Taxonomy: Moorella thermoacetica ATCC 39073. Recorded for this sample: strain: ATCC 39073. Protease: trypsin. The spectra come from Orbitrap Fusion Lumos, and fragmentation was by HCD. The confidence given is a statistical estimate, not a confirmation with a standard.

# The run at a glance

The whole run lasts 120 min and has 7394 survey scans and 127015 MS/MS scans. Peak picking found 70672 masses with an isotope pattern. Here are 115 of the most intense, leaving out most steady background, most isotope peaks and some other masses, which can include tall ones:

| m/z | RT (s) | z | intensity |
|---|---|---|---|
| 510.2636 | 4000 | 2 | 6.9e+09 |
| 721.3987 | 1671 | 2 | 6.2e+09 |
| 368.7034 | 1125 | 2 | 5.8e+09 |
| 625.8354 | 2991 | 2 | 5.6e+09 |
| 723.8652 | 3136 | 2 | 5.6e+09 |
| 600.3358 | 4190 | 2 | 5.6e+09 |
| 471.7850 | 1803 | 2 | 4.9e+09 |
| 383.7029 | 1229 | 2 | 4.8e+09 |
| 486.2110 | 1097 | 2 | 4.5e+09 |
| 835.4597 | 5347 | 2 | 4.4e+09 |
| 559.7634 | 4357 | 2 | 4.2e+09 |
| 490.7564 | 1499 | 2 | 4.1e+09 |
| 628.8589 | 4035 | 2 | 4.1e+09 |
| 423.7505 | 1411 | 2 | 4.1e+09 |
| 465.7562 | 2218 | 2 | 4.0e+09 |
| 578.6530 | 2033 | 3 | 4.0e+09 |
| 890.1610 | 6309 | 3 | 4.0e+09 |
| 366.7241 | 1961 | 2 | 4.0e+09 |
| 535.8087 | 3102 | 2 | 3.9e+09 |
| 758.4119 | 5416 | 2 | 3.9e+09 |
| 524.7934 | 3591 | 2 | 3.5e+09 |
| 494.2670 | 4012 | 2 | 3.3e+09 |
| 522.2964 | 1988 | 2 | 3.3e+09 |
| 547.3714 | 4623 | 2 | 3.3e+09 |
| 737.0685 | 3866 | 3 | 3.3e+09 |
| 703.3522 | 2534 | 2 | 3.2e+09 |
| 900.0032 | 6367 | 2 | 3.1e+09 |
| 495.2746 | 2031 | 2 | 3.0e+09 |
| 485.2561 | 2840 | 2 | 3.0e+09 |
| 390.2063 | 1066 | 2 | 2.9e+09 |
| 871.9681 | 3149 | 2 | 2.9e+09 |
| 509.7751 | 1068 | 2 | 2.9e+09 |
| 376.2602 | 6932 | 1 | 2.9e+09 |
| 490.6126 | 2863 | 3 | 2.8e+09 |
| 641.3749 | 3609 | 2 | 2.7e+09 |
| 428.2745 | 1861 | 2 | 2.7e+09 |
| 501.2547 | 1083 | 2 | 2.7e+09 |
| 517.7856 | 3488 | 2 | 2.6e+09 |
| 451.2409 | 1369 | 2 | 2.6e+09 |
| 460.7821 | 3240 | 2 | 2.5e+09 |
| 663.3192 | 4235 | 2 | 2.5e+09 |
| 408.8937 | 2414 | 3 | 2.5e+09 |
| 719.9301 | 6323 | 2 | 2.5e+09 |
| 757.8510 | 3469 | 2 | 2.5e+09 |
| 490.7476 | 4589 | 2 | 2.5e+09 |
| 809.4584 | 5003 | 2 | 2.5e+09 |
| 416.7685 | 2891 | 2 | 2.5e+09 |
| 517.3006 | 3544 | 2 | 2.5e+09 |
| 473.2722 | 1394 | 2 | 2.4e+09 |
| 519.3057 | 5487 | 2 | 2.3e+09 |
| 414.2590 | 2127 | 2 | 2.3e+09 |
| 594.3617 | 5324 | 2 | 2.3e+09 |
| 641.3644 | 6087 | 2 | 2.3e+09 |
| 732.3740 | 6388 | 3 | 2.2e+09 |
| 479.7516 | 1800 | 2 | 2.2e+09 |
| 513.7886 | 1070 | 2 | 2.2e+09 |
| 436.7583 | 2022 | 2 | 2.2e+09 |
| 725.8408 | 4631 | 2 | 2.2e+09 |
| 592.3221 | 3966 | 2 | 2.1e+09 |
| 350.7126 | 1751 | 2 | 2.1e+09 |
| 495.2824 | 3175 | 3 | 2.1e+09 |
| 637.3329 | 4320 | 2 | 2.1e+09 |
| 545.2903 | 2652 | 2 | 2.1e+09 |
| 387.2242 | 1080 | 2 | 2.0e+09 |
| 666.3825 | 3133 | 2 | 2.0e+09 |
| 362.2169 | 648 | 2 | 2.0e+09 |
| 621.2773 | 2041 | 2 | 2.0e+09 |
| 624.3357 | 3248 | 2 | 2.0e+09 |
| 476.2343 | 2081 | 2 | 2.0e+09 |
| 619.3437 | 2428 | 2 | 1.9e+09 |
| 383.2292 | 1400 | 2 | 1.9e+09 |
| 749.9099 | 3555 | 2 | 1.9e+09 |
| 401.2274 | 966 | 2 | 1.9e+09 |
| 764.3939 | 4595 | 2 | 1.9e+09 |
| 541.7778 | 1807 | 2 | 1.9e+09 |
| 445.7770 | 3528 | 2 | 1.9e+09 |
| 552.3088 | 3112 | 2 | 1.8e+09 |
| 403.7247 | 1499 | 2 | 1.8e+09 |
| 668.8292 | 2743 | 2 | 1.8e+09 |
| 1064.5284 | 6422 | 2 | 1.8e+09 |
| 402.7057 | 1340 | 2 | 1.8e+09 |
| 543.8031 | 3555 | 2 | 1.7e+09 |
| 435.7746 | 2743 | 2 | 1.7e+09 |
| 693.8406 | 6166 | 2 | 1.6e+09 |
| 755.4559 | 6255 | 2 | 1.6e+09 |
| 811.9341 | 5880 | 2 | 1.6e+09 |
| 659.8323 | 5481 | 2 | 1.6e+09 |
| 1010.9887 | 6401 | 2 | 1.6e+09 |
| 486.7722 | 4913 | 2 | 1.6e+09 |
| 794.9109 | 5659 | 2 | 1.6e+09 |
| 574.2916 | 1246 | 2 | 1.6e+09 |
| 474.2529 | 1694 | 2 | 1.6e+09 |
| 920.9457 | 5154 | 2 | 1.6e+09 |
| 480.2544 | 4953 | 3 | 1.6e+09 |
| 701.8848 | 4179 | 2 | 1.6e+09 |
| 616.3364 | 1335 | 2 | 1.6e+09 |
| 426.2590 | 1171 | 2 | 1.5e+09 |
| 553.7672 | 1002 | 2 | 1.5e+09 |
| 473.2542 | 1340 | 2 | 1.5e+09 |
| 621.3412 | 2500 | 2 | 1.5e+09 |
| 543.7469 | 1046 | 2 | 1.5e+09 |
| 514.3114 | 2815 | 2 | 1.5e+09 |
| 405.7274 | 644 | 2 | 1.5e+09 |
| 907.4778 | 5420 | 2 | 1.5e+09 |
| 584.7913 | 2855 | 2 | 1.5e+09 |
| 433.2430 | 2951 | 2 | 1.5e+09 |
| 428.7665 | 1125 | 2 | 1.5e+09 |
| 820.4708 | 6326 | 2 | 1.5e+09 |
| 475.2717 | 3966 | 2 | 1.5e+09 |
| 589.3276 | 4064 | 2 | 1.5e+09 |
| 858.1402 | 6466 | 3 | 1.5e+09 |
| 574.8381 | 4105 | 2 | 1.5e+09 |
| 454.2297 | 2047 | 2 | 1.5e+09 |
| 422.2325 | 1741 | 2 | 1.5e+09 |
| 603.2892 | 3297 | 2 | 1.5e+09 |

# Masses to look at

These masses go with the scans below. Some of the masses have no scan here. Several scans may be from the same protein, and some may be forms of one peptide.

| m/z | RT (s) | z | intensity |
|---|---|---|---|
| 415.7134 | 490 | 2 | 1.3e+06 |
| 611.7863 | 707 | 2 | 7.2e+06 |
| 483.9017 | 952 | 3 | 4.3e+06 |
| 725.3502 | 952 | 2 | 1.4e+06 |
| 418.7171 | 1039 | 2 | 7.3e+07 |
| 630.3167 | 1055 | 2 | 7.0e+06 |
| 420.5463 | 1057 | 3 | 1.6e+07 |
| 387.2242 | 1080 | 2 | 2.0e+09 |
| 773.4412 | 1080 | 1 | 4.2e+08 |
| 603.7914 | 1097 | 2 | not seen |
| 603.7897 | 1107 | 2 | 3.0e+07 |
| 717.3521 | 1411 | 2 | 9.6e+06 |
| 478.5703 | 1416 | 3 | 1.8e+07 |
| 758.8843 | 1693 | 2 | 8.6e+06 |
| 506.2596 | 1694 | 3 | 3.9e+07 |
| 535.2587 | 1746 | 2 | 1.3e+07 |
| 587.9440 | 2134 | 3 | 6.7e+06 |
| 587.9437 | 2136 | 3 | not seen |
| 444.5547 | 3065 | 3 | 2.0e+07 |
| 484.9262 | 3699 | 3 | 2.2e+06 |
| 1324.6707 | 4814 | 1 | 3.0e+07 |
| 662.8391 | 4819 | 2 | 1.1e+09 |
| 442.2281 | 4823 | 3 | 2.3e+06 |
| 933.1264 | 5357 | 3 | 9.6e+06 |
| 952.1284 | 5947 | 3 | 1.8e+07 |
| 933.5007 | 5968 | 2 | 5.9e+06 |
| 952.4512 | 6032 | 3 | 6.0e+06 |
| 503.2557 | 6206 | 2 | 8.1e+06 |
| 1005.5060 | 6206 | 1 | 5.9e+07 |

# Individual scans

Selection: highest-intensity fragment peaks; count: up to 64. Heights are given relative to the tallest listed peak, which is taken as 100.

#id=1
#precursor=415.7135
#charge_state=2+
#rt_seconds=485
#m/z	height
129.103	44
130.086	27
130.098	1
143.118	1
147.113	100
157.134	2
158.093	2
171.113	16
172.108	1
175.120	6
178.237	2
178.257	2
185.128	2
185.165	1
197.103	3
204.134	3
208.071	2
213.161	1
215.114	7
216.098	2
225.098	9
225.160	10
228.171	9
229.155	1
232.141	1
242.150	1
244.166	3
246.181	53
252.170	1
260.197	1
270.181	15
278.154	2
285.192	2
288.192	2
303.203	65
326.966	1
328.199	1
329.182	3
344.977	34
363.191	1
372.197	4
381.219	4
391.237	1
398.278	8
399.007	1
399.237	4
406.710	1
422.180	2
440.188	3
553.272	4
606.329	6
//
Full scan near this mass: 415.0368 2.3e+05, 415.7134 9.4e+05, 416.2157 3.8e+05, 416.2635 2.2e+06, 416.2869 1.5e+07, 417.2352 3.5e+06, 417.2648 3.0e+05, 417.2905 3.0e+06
Match: SHSQLMK
Reliability: strong, 95%
Ions assigned:
129.103 y1-H2O+
130.086 y1-NH3+
147.113 y1+
197.103 a2+
225.098 b2+
278.154 y2+
329.182 SQL internal
363.191 y6-H2O++
372.197 y6++
391.237 y3+
406.710 precursor-H2O++
422.180 b4-H2O+
440.188 b4+
553.272 b5+
606.329 y5+

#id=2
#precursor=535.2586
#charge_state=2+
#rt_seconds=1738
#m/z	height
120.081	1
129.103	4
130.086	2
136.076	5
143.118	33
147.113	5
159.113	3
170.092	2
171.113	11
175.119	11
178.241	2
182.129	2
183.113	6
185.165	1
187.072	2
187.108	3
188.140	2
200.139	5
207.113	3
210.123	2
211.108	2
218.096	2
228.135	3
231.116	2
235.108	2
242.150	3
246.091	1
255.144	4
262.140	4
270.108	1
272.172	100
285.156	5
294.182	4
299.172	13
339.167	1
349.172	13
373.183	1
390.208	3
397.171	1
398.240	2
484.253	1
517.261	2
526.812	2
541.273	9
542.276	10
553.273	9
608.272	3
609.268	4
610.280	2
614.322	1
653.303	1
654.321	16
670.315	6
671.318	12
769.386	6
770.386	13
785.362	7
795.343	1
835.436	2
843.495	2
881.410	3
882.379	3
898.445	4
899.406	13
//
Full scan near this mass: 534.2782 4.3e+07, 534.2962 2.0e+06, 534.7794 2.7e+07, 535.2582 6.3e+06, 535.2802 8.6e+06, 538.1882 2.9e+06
Match: GINMTYSQR
Reliability: very strong, 99%
Ions assigned:
136.076 Y immonium
143.118 a2+
171.113 b2+
175.119 y1+
285.156 b3+
373.183 y3-NH3+
390.208 y3+
553.273 y4+
654.321 y5+
785.362 y6+
882.379 y7-NH3+
899.406 y7+

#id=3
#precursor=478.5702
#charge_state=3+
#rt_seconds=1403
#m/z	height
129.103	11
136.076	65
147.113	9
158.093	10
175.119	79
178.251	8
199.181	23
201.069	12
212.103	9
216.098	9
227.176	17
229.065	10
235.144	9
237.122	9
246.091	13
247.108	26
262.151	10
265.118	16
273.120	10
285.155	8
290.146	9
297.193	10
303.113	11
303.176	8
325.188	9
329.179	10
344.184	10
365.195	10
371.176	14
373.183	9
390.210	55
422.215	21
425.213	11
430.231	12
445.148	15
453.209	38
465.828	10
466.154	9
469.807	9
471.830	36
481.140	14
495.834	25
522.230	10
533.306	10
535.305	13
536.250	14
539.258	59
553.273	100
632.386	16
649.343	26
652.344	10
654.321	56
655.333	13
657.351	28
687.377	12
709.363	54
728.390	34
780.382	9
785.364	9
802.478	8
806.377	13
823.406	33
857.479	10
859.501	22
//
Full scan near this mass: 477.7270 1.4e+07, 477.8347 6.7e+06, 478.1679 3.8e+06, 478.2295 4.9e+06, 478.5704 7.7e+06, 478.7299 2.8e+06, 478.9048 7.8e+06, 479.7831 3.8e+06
Relative to scan 2, the neutral mass is about 364.19 Da heavier. Shared peaks include scan 2's y1+, y3+, y4+, y5+ and y6+. Shifted by that mass: scan 2's b3+ to 649.343 (b6+ here).
Match: INHGINMTYSQR
Reliability: very strong, 99%
Ions assigned:
136.076 Y immonium
158.093 y1-NH3+
175.119 y1+
285.155 GIN internal
303.176 y2+
365.195 b3+
373.183 y3-NH3+
390.210 y3+
422.215 b4+
536.250 y4-NH3+
553.273 y4+
649.343 b6+
654.321 y5+
780.382 b7+
785.364 y6+

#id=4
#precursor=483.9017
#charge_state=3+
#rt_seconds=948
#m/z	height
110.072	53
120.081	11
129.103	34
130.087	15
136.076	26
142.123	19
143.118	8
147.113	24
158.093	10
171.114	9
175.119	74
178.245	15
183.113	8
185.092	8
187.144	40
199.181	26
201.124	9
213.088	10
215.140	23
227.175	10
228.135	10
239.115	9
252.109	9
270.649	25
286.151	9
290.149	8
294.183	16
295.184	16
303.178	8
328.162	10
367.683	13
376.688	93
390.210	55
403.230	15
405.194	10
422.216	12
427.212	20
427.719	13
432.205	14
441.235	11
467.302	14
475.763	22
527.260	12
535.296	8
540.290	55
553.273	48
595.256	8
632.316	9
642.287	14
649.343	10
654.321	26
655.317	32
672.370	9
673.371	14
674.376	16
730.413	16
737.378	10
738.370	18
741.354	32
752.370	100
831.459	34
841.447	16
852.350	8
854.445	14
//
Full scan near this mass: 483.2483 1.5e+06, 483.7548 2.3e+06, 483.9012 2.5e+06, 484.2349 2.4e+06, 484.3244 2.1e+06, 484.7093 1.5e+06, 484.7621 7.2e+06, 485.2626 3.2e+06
Against scan 3, the neutral mass is about 15.99 Da heavier. The peaks in common include scan 3's b4+, b6+, y1+, y2+, y3+, y4+ and y5+.
Match: INHGINM[Oxidation]TYSQR
Reliability: very strong, 99%
Ions assigned:
110.072 H immonium
136.076 Y immonium
158.093 y1-NH3+
175.119 y1+
228.135 b2+
286.151 y2-NH3+
303.178 y2+
390.210 y3+
422.216 b4+
535.296 b5+
553.273 y4+
632.316 b6-NH3+
649.343 b6+
654.321 y5+

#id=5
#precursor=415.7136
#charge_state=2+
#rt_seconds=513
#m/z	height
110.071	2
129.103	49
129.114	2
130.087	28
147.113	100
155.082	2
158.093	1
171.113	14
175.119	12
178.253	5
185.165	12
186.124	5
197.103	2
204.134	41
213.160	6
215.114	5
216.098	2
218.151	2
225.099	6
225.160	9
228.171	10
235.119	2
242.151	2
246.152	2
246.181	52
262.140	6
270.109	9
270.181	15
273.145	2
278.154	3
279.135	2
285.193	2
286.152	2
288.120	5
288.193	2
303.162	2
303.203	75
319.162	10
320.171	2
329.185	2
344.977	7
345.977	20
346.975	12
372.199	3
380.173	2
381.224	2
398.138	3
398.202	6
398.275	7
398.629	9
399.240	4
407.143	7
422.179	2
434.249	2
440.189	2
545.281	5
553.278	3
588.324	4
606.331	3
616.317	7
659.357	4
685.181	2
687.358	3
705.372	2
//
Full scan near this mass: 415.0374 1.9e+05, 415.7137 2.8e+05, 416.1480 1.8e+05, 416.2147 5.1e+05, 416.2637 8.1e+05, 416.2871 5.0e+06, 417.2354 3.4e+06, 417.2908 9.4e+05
The same precursor as scan 1 and at about the same time. Shared peaks include scan 1's b2+, b4+, b5+, y1+, y2+, y5+ and y6++.
Match: SHSQLMK
Reliability: strong, 95%
Ions assigned:
110.071 H immonium
129.103 y1-H2O+
130.087 y1-NH3+
147.113 y1+
197.103 a2+
225.099 b2+
278.154 y2+
329.185 SQL internal
372.199 y6++
422.179 b4-H2O+
440.189 b4+
553.278 b5+
588.324 y5-H2O+
606.331 y5+

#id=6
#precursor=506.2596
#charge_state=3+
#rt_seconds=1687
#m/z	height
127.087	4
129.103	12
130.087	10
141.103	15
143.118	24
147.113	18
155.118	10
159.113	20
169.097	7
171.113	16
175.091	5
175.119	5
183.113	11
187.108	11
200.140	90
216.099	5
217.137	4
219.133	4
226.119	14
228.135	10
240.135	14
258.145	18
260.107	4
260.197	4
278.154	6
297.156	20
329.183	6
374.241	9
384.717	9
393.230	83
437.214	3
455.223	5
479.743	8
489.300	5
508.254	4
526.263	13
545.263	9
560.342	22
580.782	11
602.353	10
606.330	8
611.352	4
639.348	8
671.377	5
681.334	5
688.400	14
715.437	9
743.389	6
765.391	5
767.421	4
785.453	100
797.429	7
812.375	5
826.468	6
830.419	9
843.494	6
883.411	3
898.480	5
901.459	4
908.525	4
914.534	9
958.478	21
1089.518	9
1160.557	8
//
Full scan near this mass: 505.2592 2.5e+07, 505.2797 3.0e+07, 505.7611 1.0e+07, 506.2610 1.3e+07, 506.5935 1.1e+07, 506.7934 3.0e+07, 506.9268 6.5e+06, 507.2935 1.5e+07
Relative to scan 5, this peptide measures about 686.34 Da heavier. The peaks in common include that scan's y1+, y2+ and y5+.
Match: VASVAMGASHSQLMK
Reliability: very strong, 99%
Ions assigned:
129.103 y1-H2O+
130.087 y1-NH3+
143.118 a2+
147.113 y1+
171.113 b2+
216.099 GAS internal
240.135 b3-H2O+
258.145 b3+
260.107 AMG internal
278.154 y2+
329.183 SQL internal
479.743 y9++
545.263 y10++
580.782 y11++
606.330 y5+
743.389 y6+
830.419 y7+
901.459 y8+
958.478 y9+
1089.518 y10+
1160.557 y11+

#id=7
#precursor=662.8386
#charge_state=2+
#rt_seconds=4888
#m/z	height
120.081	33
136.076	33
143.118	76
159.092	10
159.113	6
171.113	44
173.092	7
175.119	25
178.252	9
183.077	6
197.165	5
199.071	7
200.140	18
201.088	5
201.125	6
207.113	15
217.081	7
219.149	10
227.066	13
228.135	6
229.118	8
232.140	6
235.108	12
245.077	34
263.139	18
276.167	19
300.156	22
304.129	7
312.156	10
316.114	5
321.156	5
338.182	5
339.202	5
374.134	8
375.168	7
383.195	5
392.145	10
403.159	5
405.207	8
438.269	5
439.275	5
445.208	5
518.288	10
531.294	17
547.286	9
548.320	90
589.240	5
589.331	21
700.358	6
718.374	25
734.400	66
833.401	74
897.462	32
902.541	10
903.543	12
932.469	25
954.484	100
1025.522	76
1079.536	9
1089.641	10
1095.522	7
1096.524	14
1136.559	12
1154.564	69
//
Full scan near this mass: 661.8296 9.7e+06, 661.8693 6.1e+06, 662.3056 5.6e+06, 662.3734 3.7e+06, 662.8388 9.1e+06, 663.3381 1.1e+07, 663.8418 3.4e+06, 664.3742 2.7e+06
Match: AVEAGYWPLYR
Reliability: very strong, 99%
Ions assigned:
136.076 Y immonium
143.118 a2+
159.092 W immonium
171.113 b2+
173.092 EA-CO internal
175.119 y1+
183.077 EA-H2O internal
201.088 EA internal
201.125 VE-CO internal
229.118 VE internal
300.156 b3+
321.156 y2-NH3+
338.182 y2+
531.294 y4-NH3+
548.320 y4+
734.400 y5+
897.462 y6+
954.484 y7+
1025.522 y8+
1136.559 y9-H2O+
1154.564 y9+
Likely interfering peptide: EDFVDEALETR (2+, m/z 662.31): b2+ 245.077, y2+ 276.167, b3+ 392.145, y3+ 405.207, y5+ 589.331, y6+ 718.374, y7+ 833.401, y8+ 932.469, y9+ 1079.536

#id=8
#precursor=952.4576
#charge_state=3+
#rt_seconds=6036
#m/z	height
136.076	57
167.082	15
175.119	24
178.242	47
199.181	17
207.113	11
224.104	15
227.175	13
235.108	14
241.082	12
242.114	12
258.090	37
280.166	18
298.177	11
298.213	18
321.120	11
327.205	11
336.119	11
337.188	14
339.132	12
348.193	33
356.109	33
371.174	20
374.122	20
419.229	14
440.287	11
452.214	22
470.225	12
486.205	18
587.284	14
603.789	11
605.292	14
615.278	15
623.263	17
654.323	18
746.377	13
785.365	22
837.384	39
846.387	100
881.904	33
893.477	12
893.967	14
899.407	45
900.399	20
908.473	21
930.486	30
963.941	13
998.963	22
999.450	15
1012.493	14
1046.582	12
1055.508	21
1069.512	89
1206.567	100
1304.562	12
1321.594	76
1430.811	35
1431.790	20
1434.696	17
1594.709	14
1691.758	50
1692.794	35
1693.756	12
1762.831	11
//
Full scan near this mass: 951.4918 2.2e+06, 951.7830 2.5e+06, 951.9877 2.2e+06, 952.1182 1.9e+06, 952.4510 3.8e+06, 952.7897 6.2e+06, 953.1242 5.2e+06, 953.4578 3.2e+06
Compared with scan 3, the neutral mass is about 1421.66 Da heavier. Recurring here: that scan's y1+, y5+ and y6+.
Match: YDGPSLIIAYAPC[Carbamidomethyl]IN[Deamidated]HGINMTYSQR
Reliability: very strong, 99%
Ions assigned:
136.076 Y immonium
175.119 y1+
199.181 LI-CO internal
207.113 AY-CO internal
224.104 GPS-H2O internal
227.175 LI internal
235.108 AY internal
242.114 GPS internal
258.090 PC[Carbamidomethyl] internal
280.166 PSL-H2O internal
298.177 PSL internal
298.213 IIA internal
336.119 b3+
348.193 IAY internal
371.174 PC[Carbamidomethyl]I internal
419.229 IAYA internal
486.205 PC[Carbamidomethyl]IN[Deamidated] internal
603.789 y10++
615.278 b6-H2O+
623.263 PC[Carbamidomethyl]IN[Deamidated]H internal
654.323 y5+
746.377 b7+
785.365 y6+
837.384 y14-H2O++
846.387 y14++
881.904 y15++
899.407 y7+
930.486 b9+
998.963 y17++
1012.493 y8+
1055.508 y18++
1069.512 y9+
1206.567 y10+
1304.562 y11-NH3+
1321.594 y11+
1434.696 y12+
1594.709 y13+
1691.758 y14+
1762.831 y15+

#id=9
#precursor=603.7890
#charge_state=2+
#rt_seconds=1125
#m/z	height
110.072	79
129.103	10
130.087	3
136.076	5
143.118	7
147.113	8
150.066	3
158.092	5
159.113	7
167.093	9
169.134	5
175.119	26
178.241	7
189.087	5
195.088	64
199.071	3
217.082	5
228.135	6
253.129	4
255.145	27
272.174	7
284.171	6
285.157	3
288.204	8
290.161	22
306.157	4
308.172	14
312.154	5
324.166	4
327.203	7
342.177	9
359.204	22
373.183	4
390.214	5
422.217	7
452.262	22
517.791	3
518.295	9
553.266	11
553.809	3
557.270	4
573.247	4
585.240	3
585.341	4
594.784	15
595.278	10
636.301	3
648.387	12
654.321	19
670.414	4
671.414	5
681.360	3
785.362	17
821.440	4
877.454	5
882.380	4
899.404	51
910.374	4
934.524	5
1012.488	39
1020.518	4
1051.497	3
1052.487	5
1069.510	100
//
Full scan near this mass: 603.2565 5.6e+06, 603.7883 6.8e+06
Against scan 2, this peptide measures about 137.06 Da heavier. The peaks in common include that scan's y1+, y3+, y5+, y6+ and y7+. Shifted by that mass: scan 2's b2+ to 308.172 (b3+ here), b3+ to 422.217 (b4+ here).
Match: HGINMTYSQR
Reliability: very strong, 99%
Ions assigned:
110.072 H immonium
136.076 Y immonium
158.092 y1-NH3+
167.093 a2+
175.119 y1+
195.088 b2+
228.135 IN internal
285.157 GIN internal
290.161 b3-H2O+
308.172 b3+
373.183 y3-NH3+
390.214 y3+
422.217 b4+
594.784 precursor-H2O++
595.278 precursor-NH3++
654.321 y5+
785.362 y6+
882.380 y7-NH3+
899.404 y7+
1012.488 y8+
1051.497 y9-H2O+
1052.487 y9-NH3+
1069.510 y9+

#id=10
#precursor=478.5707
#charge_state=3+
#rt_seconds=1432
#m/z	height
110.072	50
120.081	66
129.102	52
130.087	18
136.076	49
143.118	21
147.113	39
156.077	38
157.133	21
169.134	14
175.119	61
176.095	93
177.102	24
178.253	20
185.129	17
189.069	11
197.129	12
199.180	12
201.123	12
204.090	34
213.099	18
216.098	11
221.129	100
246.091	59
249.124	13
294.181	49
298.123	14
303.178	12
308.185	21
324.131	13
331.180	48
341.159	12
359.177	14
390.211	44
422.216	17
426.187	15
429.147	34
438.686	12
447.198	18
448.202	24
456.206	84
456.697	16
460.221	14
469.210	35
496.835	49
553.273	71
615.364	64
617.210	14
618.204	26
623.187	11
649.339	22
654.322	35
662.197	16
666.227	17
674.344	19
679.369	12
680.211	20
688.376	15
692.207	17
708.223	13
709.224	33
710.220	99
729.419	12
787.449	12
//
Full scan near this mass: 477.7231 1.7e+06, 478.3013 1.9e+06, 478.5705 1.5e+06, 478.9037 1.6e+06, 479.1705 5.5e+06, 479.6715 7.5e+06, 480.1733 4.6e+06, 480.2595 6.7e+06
Same precursor as scan 3 and at about the same time. Shared peaks include scan 3's b4+, b6+, y1+, y2+, y3+, y4+ and y5+.
Match: INHGINMTYSQR
Reliability: very strong, 99%
Ions assigned:
110.072 H immonium
136.076 Y immonium
175.119 y1+
303.178 y2+
390.211 y3+
422.216 b4+
553.273 y4+
649.339 b6+
654.322 y5+

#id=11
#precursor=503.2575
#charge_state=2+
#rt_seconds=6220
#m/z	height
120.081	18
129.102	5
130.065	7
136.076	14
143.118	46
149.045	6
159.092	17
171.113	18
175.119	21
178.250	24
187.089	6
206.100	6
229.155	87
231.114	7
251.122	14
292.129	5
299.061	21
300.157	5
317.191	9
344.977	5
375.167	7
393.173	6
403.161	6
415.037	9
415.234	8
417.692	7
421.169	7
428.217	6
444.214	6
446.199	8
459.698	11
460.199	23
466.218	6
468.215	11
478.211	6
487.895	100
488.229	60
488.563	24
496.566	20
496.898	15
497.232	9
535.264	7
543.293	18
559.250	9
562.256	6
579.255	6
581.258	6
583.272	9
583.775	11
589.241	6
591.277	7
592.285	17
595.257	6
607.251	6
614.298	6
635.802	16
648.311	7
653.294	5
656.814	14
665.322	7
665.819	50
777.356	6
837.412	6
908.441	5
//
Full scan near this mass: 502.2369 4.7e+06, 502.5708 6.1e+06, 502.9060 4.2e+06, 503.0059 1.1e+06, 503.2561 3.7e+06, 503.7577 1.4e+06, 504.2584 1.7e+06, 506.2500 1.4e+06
Compared with scan 7, this peptide measures about 319.16 Da lighter. Shared peaks include scan 7's b2+ and b3+. Moved by the same mass: that scan's y4+ to 229.155 (y2+ here), y5+ to 415.234 (y3+ here).
Match: AVEAGYWPL
Reliability: very strong, 98%
Ions assigned:
136.076 Y immonium
143.118 a2+
159.092 W immonium
171.113 b2+
229.155 y2+
292.129 AGY internal
300.157 b3+
415.234 y3+
421.169 EAGY internal
428.217 b5+
478.211 AGYW internal
591.277 b6+
777.356 b7+

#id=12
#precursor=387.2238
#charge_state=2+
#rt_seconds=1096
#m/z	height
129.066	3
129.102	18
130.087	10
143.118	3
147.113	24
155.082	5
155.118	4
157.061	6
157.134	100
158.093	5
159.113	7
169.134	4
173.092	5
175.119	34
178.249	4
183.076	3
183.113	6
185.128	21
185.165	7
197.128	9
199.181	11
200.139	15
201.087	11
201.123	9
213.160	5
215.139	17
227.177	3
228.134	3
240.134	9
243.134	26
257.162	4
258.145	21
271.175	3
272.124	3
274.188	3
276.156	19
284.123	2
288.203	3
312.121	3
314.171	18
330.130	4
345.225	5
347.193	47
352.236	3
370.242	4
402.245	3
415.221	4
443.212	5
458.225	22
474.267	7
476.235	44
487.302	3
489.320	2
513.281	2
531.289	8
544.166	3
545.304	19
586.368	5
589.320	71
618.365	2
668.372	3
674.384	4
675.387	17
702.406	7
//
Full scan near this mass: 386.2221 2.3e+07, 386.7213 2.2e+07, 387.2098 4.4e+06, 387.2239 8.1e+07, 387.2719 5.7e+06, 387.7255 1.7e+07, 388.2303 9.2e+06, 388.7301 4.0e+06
Match: ALIEAEK
Reliability: very strong, 99%
Ions assigned:
129.102 y1-H2O+
130.087 y1-NH3+
147.113 y1+
157.134 a2+
173.092 EA-CO internal
183.076 EA-H2O internal
185.128 b2+
199.181 LI-CO internal
201.087 EA internal
215.139 IE-CO internal
227.177 LI internal
243.134 IE internal
258.145 y2-H2O+
276.156 y2+
312.121 EAE-H2O internal
314.171 IEA internal
330.130 EAE internal
347.193 y3+
443.212 IEAE internal
458.225 y4-H2O+
476.235 y4+
589.320 y5+
702.406 y6+

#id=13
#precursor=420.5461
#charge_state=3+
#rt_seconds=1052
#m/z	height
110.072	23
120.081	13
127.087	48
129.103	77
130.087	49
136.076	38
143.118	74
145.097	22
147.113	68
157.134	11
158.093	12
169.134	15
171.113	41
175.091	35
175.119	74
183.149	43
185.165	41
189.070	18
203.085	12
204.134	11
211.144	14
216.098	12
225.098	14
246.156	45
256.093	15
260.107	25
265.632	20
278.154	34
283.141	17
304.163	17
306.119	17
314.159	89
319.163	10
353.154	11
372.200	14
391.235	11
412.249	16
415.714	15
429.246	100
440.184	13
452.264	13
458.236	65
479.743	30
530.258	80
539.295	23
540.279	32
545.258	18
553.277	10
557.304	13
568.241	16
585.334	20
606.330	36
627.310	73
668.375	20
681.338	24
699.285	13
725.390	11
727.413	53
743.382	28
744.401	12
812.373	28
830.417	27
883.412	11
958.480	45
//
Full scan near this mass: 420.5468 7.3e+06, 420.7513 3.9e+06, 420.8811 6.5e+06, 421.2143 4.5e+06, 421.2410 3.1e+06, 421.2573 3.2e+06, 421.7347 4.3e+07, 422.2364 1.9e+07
Relative to scan 6, this peptide measures about 257.14 Da lighter. Shared peaks include scan 6's y1+, y2+, y5+, y6+, y7+, y9+, y9++ and y10++.
Match: VAMGASHSQLMK
Reliability: very strong, 99%
Ions assigned:
110.072 H immonium
129.103 y1-H2O+
130.087 y1-NH3+
143.118 a2+
147.113 y1+
171.113 b2+
216.098 GAS internal
260.107 AMG internal
278.154 y2+
353.154 HSQ internal
372.200 y6++
391.235 y3+
415.714 y7++
479.743 y9++
545.258 y10++
606.330 y5+
743.382 y6+
830.417 y7+
958.480 y9+

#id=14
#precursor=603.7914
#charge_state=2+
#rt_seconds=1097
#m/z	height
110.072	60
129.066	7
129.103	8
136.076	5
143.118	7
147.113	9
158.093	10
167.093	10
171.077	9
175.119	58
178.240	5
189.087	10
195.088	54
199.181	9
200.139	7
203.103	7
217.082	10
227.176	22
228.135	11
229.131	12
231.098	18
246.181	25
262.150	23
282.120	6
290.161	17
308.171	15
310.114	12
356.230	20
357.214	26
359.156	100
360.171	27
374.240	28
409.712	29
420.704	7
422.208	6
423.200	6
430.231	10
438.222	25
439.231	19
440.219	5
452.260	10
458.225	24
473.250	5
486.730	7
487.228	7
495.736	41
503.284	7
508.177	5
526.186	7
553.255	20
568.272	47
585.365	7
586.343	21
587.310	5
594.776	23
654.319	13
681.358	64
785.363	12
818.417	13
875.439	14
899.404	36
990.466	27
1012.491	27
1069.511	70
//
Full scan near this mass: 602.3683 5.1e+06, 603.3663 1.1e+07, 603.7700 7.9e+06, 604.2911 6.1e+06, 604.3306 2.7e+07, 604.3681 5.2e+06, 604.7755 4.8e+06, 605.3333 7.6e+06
The same precursor as scan 9 and at about the same time. The peaks in common include scan 9's b2+, b3+, y1+, y5+, y6+, y7+, y8+ and y9+.
Match: HGINMTYSQR
Reliability: very strong, 99%
Ions assigned:
110.072 H immonium
136.076 Y immonium
158.093 y1-NH3+
167.093 a2+
175.119 y1+
195.088 b2+
290.161 b3-H2O+
308.171 b3+
553.255 b5+
654.319 y5+
785.363 y6+
899.404 y7+
1012.491 y8+
1069.511 y9+

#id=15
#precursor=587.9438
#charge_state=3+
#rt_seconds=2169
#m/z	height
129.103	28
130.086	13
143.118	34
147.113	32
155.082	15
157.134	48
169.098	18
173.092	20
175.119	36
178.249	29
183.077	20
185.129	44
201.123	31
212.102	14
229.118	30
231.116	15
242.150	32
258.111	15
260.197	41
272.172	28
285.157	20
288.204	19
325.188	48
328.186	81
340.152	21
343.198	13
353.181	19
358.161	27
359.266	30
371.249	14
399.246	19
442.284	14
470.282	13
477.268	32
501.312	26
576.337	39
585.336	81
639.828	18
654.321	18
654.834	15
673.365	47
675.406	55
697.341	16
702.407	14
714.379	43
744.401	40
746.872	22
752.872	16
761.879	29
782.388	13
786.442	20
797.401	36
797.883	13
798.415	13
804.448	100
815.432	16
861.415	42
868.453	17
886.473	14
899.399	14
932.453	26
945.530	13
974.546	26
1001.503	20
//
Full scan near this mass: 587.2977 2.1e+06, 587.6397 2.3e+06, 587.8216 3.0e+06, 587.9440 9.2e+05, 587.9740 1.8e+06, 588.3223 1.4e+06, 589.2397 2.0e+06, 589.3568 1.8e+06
Against scan 14, the neutral mass is about 555.24 Da heavier. The peaks in common include scan 14's y1+, y5+ and y7+.
Match: APC[Carbamidomethyl]INHGINMTYSQR
Reliability: weak, 55%
Also possible: another sequence or form (weak, 45%)
Ions assigned:
169.098 b2+
175.119 y1+
654.321 y5+
899.399 y7+

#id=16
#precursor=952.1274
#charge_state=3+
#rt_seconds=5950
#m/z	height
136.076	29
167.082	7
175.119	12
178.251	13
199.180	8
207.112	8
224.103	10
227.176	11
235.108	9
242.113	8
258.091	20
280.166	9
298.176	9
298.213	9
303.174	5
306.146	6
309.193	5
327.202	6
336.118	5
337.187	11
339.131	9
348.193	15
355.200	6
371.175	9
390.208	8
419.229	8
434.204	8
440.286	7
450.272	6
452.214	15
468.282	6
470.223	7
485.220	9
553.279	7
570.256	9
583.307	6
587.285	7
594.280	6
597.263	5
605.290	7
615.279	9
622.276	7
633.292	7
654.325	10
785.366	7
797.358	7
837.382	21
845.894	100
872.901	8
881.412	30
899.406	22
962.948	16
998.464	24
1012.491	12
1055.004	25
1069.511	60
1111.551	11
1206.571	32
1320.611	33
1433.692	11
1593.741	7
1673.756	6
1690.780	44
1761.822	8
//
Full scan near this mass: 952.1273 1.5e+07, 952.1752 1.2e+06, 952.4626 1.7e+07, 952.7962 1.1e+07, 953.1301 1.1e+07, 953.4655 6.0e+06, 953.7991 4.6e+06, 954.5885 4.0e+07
Relative to scan 8, the neutral mass is about 0.99 Da lighter. The peaks in common include that scan's b3+, y1+, y5+, y6+, y7+, y8+, y9+ and y10+. Moved by the same mass, divided by the ion's charge: that scan's y11+ to 1320.611, y12+ to 1433.692, y13+ to 1593.741, y14+ to 1690.780, y14++ to 845.894.
Match: YDGPSLIIAYAPC[Carbamidomethyl]INHGINMTYSQR
Reliability: very strong, 99%
Ions assigned:
136.076 Y immonium
175.119 y1+
199.180 LI-CO internal
207.112 AY-CO internal
224.103 GPS-H2O internal
227.176 LI internal
235.108 AY internal
242.113 GPS internal
258.091 PC[Carbamidomethyl] internal
280.166 PSL-H2O internal
298.176 PSL internal
298.213 IIA internal
303.174 y2+
306.146 AYA internal
336.118 b3+
348.193 IAY internal
355.200 GPSL internal
371.175 PC[Carbamidomethyl]I internal
390.208 y3+
419.229 IAYA internal
485.220 PC[Carbamidomethyl]IN internal
553.279 y4+
605.290 a6+
615.279 b6-H2O+
622.276 PC[Carbamidomethyl]INH internal
633.292 b6+
654.325 y5+
785.366 y6+
797.358 y13++
837.382 y14-NH3++
845.894 y14++
872.901 y15-NH3++
881.412 y15++
899.406 y7+
962.948 y16++
998.464 y17++
1012.491 y8+
1055.004 y18++
1069.511 y9+
1111.551 y19++
1206.571 y10+
1320.611 y11+
1433.692 y12+
1593.741 y13+
1673.756 y14-NH3+
1690.780 y14+
1761.822 y15+

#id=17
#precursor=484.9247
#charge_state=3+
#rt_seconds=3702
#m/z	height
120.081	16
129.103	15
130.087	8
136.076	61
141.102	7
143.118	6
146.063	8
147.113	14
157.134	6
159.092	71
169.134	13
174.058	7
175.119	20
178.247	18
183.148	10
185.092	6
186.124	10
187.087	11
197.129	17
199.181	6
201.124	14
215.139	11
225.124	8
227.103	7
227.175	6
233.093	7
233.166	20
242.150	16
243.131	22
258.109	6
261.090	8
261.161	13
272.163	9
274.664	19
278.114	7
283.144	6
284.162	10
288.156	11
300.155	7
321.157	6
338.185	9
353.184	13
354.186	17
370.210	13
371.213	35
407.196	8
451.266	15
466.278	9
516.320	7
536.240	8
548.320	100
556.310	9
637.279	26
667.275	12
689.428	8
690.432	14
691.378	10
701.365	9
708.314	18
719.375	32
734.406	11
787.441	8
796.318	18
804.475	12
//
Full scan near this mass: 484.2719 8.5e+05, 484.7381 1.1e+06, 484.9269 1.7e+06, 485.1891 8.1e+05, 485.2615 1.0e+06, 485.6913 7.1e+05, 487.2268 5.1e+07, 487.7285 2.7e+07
Relative to scan 7, this peptide measures about 128.09 Da heavier. Recurring here: scan 7's y1+, y2+, y4+ and y5+.
Match: KAVEAGYWPLYR
Reliability: very strong, 99%
Ions assigned:
136.076 Y immonium
141.102 b3-H2O++
159.092 W immonium
175.119 y1+
258.109 EAG internal
274.664 y4++
300.155 AVE internal
321.157 y2-NH3+
338.185 y2+
451.266 y3+
548.320 y4+
556.310 b6+
691.378 a7+
701.365 b7-H2O+
719.375 b7+
734.406 y5+

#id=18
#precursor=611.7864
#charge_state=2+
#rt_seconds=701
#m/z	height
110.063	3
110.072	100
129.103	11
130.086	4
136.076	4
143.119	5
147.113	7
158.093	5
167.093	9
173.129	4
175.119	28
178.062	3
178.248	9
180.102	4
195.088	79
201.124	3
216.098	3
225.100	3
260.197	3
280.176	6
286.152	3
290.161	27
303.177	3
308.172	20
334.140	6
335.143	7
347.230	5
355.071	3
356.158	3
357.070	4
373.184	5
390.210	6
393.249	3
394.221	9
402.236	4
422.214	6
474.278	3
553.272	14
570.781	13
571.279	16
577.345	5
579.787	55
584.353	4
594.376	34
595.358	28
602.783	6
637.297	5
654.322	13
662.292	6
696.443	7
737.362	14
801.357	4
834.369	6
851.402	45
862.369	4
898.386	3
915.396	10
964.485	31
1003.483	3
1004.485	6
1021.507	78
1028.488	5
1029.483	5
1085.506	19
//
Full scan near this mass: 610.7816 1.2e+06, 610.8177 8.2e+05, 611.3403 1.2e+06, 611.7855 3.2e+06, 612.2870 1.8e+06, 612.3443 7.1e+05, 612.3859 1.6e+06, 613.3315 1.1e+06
Relative to scan 14, this peptide measures about 15.99 Da heavier. Shared peaks include that scan's b2+, b3+, y1+ and y5+. Moved by the same mass: scan 14's y6+ to 801.357, y7+ to 915.396, y8+ to 1028.488, y9+ to 1085.506.
Match: HGINM[Oxidation]TYSQR
Reliability: very strong, 99%
Ions assigned:
110.072 H immonium
136.076 Y immonium
158.093 y1-NH3+
167.093 a2+
175.119 y1+
195.088 b2+
216.098 SQ internal
280.176 a3+
286.152 y2-NH3+
290.161 b3-H2O+
303.177 y2+
308.172 b3+
373.184 y3-NH3+
390.210 y3+
394.221 a4+
422.214 b4+
553.272 y4+
579.787 precursor-CH4SO++
602.783 precursor-H2O++
637.297 y5-NH3+
654.322 y5+
737.362 y6-CH4SO+
801.357 y6+
851.402 y7-CH4SO+
915.396 y7+
964.485 y8-CH4SO+
1021.507 y9-CH4SO+
1028.488 y8+
1029.483 y8+ iso1
1085.506 y9+

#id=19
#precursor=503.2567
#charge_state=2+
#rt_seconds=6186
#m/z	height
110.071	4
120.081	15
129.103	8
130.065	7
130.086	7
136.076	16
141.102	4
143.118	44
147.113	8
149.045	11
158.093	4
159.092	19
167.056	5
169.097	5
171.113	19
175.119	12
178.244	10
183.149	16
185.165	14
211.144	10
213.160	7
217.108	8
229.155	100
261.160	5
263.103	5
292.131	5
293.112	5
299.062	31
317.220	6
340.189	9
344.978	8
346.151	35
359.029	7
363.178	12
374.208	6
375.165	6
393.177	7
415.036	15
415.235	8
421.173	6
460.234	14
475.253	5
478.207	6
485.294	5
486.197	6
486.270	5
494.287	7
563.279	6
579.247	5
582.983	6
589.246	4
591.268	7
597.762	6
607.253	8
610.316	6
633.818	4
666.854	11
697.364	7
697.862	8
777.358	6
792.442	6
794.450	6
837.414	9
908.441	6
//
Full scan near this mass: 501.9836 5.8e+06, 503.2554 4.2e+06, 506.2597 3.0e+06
Match: AVEAGYWPL
Reliability: weak, 40%
Also possible: another sequence or form (weak, 60%)
Ions assigned:
136.076 Y immonium
143.118 a2+
159.092 W immonium
171.113 b2+
211.144 y2-H2O+
229.155 y2+
292.131 AGY internal
415.235 y3+
421.173 EAGY internal
478.207 AGYW internal
777.358 b7+

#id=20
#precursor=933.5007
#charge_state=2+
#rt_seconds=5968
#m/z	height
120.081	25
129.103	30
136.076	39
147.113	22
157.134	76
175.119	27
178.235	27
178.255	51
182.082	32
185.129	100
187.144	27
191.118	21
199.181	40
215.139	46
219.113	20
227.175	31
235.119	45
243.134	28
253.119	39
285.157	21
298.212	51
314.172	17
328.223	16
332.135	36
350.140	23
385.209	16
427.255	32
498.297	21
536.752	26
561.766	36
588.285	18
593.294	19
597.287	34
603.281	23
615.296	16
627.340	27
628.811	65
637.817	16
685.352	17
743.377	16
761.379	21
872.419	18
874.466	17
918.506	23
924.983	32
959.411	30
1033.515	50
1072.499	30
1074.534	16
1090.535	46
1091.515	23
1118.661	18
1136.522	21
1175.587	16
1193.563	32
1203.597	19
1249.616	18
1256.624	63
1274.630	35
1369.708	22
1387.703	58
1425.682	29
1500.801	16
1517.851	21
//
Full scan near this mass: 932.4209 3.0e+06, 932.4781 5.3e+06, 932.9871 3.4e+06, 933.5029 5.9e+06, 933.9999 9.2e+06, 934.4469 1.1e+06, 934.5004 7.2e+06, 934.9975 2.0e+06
Match: ALIEAEKYDGPSLIIAY
Reliability: very strong, 99%
Ions assigned:
136.076 Y immonium
157.134 a2+
182.082 y1+
185.129 b2+
199.181 LI-CO internal
215.139 IE-CO internal
227.175 LI internal
243.134 IE internal
253.119 y2+
298.212 b3+
314.172 IEA internal
427.255 b4+
498.297 b5+
627.340 b6+
628.811 b12-H2O++
637.817 b12++
685.352 b13-H2O++
918.506 b8+
924.983 precursor-NH3++
1033.515 b9+
1090.535 b10+
1256.624 b12-H2O+
1274.630 b12+
1369.708 b13-H2O+
1387.703 b13+
1500.801 b14+

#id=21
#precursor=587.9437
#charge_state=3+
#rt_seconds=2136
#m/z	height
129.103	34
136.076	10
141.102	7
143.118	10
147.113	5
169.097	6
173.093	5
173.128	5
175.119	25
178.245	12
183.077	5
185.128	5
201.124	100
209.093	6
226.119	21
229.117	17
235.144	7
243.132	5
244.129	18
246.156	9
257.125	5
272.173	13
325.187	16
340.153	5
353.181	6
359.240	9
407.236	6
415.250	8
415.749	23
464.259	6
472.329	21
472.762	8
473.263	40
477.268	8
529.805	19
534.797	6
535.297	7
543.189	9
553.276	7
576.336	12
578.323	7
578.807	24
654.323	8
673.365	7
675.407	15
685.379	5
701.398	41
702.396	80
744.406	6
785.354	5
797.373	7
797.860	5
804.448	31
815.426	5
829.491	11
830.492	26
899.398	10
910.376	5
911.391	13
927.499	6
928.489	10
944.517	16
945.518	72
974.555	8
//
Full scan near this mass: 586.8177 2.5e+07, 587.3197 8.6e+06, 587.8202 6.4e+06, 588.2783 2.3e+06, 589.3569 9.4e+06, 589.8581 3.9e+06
Against scan 10, the neutral mass is about 328.12 Da heavier. Recurring here: scan 10's y1+, y4+ and y5+.
Match: APC[Carbamidomethyl]INHGINMTYSQR
Reliability: strong, 85%
Also possible: another sequence or form (very weak, 15%)
Ions assigned:
136.076 Y immonium
141.102 a2+
169.097 b2+
175.119 y1+
553.276 y4+
654.323 y5+
785.354 y6+
797.373 y13++
899.398 y7+

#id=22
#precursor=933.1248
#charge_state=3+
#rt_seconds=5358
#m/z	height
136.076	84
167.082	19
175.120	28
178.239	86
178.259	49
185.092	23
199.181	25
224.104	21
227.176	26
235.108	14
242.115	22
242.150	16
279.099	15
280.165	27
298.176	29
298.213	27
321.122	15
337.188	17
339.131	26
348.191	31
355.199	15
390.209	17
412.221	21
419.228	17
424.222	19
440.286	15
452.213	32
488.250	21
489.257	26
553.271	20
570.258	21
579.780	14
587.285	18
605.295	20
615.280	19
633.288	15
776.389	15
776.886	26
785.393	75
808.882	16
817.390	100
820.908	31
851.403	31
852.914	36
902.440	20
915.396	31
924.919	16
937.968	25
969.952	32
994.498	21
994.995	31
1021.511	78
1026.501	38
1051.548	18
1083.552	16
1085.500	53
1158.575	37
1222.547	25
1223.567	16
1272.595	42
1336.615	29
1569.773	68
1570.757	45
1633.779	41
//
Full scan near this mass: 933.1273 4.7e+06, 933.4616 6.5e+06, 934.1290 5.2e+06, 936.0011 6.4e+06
Relative to scan 16, the neutral mass is about 57.01 Da lighter. Recurring here: scan 16's b6+, y1+, y3+ and y4+. Shifted by that mass, divided by the ion's charge: scan 16's y14+ to 1633.779, y14++ to 817.390, y15++ to 852.914, y17++ to 969.952, y18++ to 1026.501.
Match: YDGPSLIIAYAPCINHGINMTYSQR
Reliability: strong, 90%
Ions assigned:
136.076 Y immonium
175.120 y1+
224.104 GPS-H2O internal
242.115 GPS internal
279.099 b2+
280.165 PSL-H2O internal
298.176 PSL internal
298.213 IIA internal
348.191 IAY internal
355.199 GPSL internal
390.209 y3+
419.228 IAYA internal
553.271 y4+
605.295 a6+
615.280 b6-H2O+
633.288 b6+
808.882 y14-NH3++
817.390 y14++
852.914 y15++
969.952 y17++
1026.501 y18++
1633.779 y14+

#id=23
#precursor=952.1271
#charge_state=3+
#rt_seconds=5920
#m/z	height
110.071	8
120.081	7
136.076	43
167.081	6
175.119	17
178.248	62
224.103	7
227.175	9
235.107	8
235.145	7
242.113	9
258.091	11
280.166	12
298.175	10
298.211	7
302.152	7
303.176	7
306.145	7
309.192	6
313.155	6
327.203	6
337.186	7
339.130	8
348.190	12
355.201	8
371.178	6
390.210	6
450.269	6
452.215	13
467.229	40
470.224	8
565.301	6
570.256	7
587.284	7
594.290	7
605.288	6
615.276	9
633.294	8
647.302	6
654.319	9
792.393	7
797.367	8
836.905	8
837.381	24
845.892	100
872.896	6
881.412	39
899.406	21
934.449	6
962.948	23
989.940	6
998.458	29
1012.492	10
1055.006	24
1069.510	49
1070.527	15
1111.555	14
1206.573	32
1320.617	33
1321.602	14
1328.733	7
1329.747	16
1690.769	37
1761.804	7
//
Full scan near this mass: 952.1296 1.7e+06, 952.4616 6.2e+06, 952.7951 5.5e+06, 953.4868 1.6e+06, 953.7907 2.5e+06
The same precursor as scan 16. Recurring here: that scan's y14+, y14++, y15+, y15++, y16++, y17++, y18++ and y19++.
Match: YDGPSLIIAYAPC[Carbamidomethyl]INHGINMTYSQR
Reliability: very strong, 99%
Ions assigned:
110.071 H immonium
136.076 Y immonium
175.119 y1+
224.103 GPS-H2O internal
227.175 LI internal
235.107 AY internal
242.113 GPS internal
258.091 PC[Carbamidomethyl] internal
280.166 PSL-H2O internal
298.175 PSL internal
298.211 IIA internal
303.176 y2+
306.145 AYA internal
348.190 IAY internal
355.201 GPSL internal
371.178 PC[Carbamidomethyl]I internal
390.210 y3+
615.276 b6-H2O+
633.294 b6+
654.319 y5+
797.367 y13++
837.381 y14-NH3++
845.892 y14++
872.896 y15-NH3++
881.412 y15++
899.406 y7+
962.948 y16++
989.940 y17-NH3++
998.458 y17++
1012.492 y8+
1055.006 y18++
1069.510 y9+
1111.555 y19++
1206.573 y10+
1320.617 y11+
1690.769 y14+
1761.804 y15+

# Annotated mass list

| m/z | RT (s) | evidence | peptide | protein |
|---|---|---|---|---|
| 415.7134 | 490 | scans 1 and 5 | SHSQLMK | Moth_0064 |
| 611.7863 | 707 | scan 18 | HGINM[Oxidation]TYSQR | Moth_0064 |
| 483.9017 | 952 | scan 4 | INHGINM[Oxidation]TYSQR | Moth_0064 |
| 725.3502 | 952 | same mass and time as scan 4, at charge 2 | INHGINM[Oxidation]TYSQR | Moth_0064 |
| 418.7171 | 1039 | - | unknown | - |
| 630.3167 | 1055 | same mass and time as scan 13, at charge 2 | VAMGASHSQLMK | Moth_0064 |
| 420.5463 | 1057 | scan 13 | VAMGASHSQLMK | Moth_0064 |
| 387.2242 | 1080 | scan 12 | ALIEAEK | Moth_0064 |
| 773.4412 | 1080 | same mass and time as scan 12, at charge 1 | ALIEAEK | Moth_0064 |
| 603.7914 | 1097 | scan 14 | HGINMTYSQR | Moth_0064 |
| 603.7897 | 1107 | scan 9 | HGINMTYSQR | Moth_0064 |
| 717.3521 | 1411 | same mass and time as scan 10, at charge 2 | INHGINMTYSQR | Moth_0064 |
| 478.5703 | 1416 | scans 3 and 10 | INHGINMTYSQR | Moth_0064 |
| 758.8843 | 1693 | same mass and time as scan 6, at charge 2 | VASVAMGASHSQLMK | Moth_0064 |
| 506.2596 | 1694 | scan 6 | VASVAMGASHSQLMK | Moth_0064 |
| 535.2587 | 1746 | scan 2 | GINMTYSQR | Moth_0064 |
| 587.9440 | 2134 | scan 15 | APC[Carbamidomethyl]INHGINMTYSQR (uncertain) | Moth_0064, if the peptide is right |
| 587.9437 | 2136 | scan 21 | APC[Carbamidomethyl]INHGINMTYSQR | Moth_0064 |
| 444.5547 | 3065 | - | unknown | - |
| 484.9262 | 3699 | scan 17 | KAVEAGYWPLYR | Moth_0064 |
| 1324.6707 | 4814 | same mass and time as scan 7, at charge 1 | AVEAGYWPLYR | Moth_0064 |
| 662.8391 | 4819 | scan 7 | AVEAGYWPLYR | Moth_0064 |
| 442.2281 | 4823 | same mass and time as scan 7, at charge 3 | AVEAGYWPLYR | Moth_0064 |
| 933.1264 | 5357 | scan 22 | YDGPSLIIAYAPCINHGINMTYSQR | Moth_0064 |
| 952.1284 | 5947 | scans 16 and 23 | YDGPSLIIAYAPC[Carbamidomethyl]INHGINMTYSQR | Moth_0064 |
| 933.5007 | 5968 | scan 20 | ALIEAEKYDGPSLIIAY | Moth_0064 |
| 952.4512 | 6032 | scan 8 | YDGPSLIIAYAPC[Carbamidomethyl]IN[Deamidated]HGINMTYSQR | Moth_0064 |
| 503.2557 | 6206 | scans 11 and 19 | AVEAGYWPL | Moth_0064 |
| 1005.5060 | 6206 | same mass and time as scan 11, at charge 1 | AVEAGYWPL | Moth_0064 |

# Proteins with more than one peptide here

- Scans 1, 2, 3, 4, 5, 6, 7, 8, 9, 10, 11, 12, 13, 14, 16, 17, 18, 20, 21, 22 and 23: 13 peptides of Pyruvate:ferredoxin oxidoreductase (Moth_0064, Q2RMD6). These scans cover residues 1041-1087 and 1091-1102 of its 1171 residues. Scans 15 and 19 may belong here too.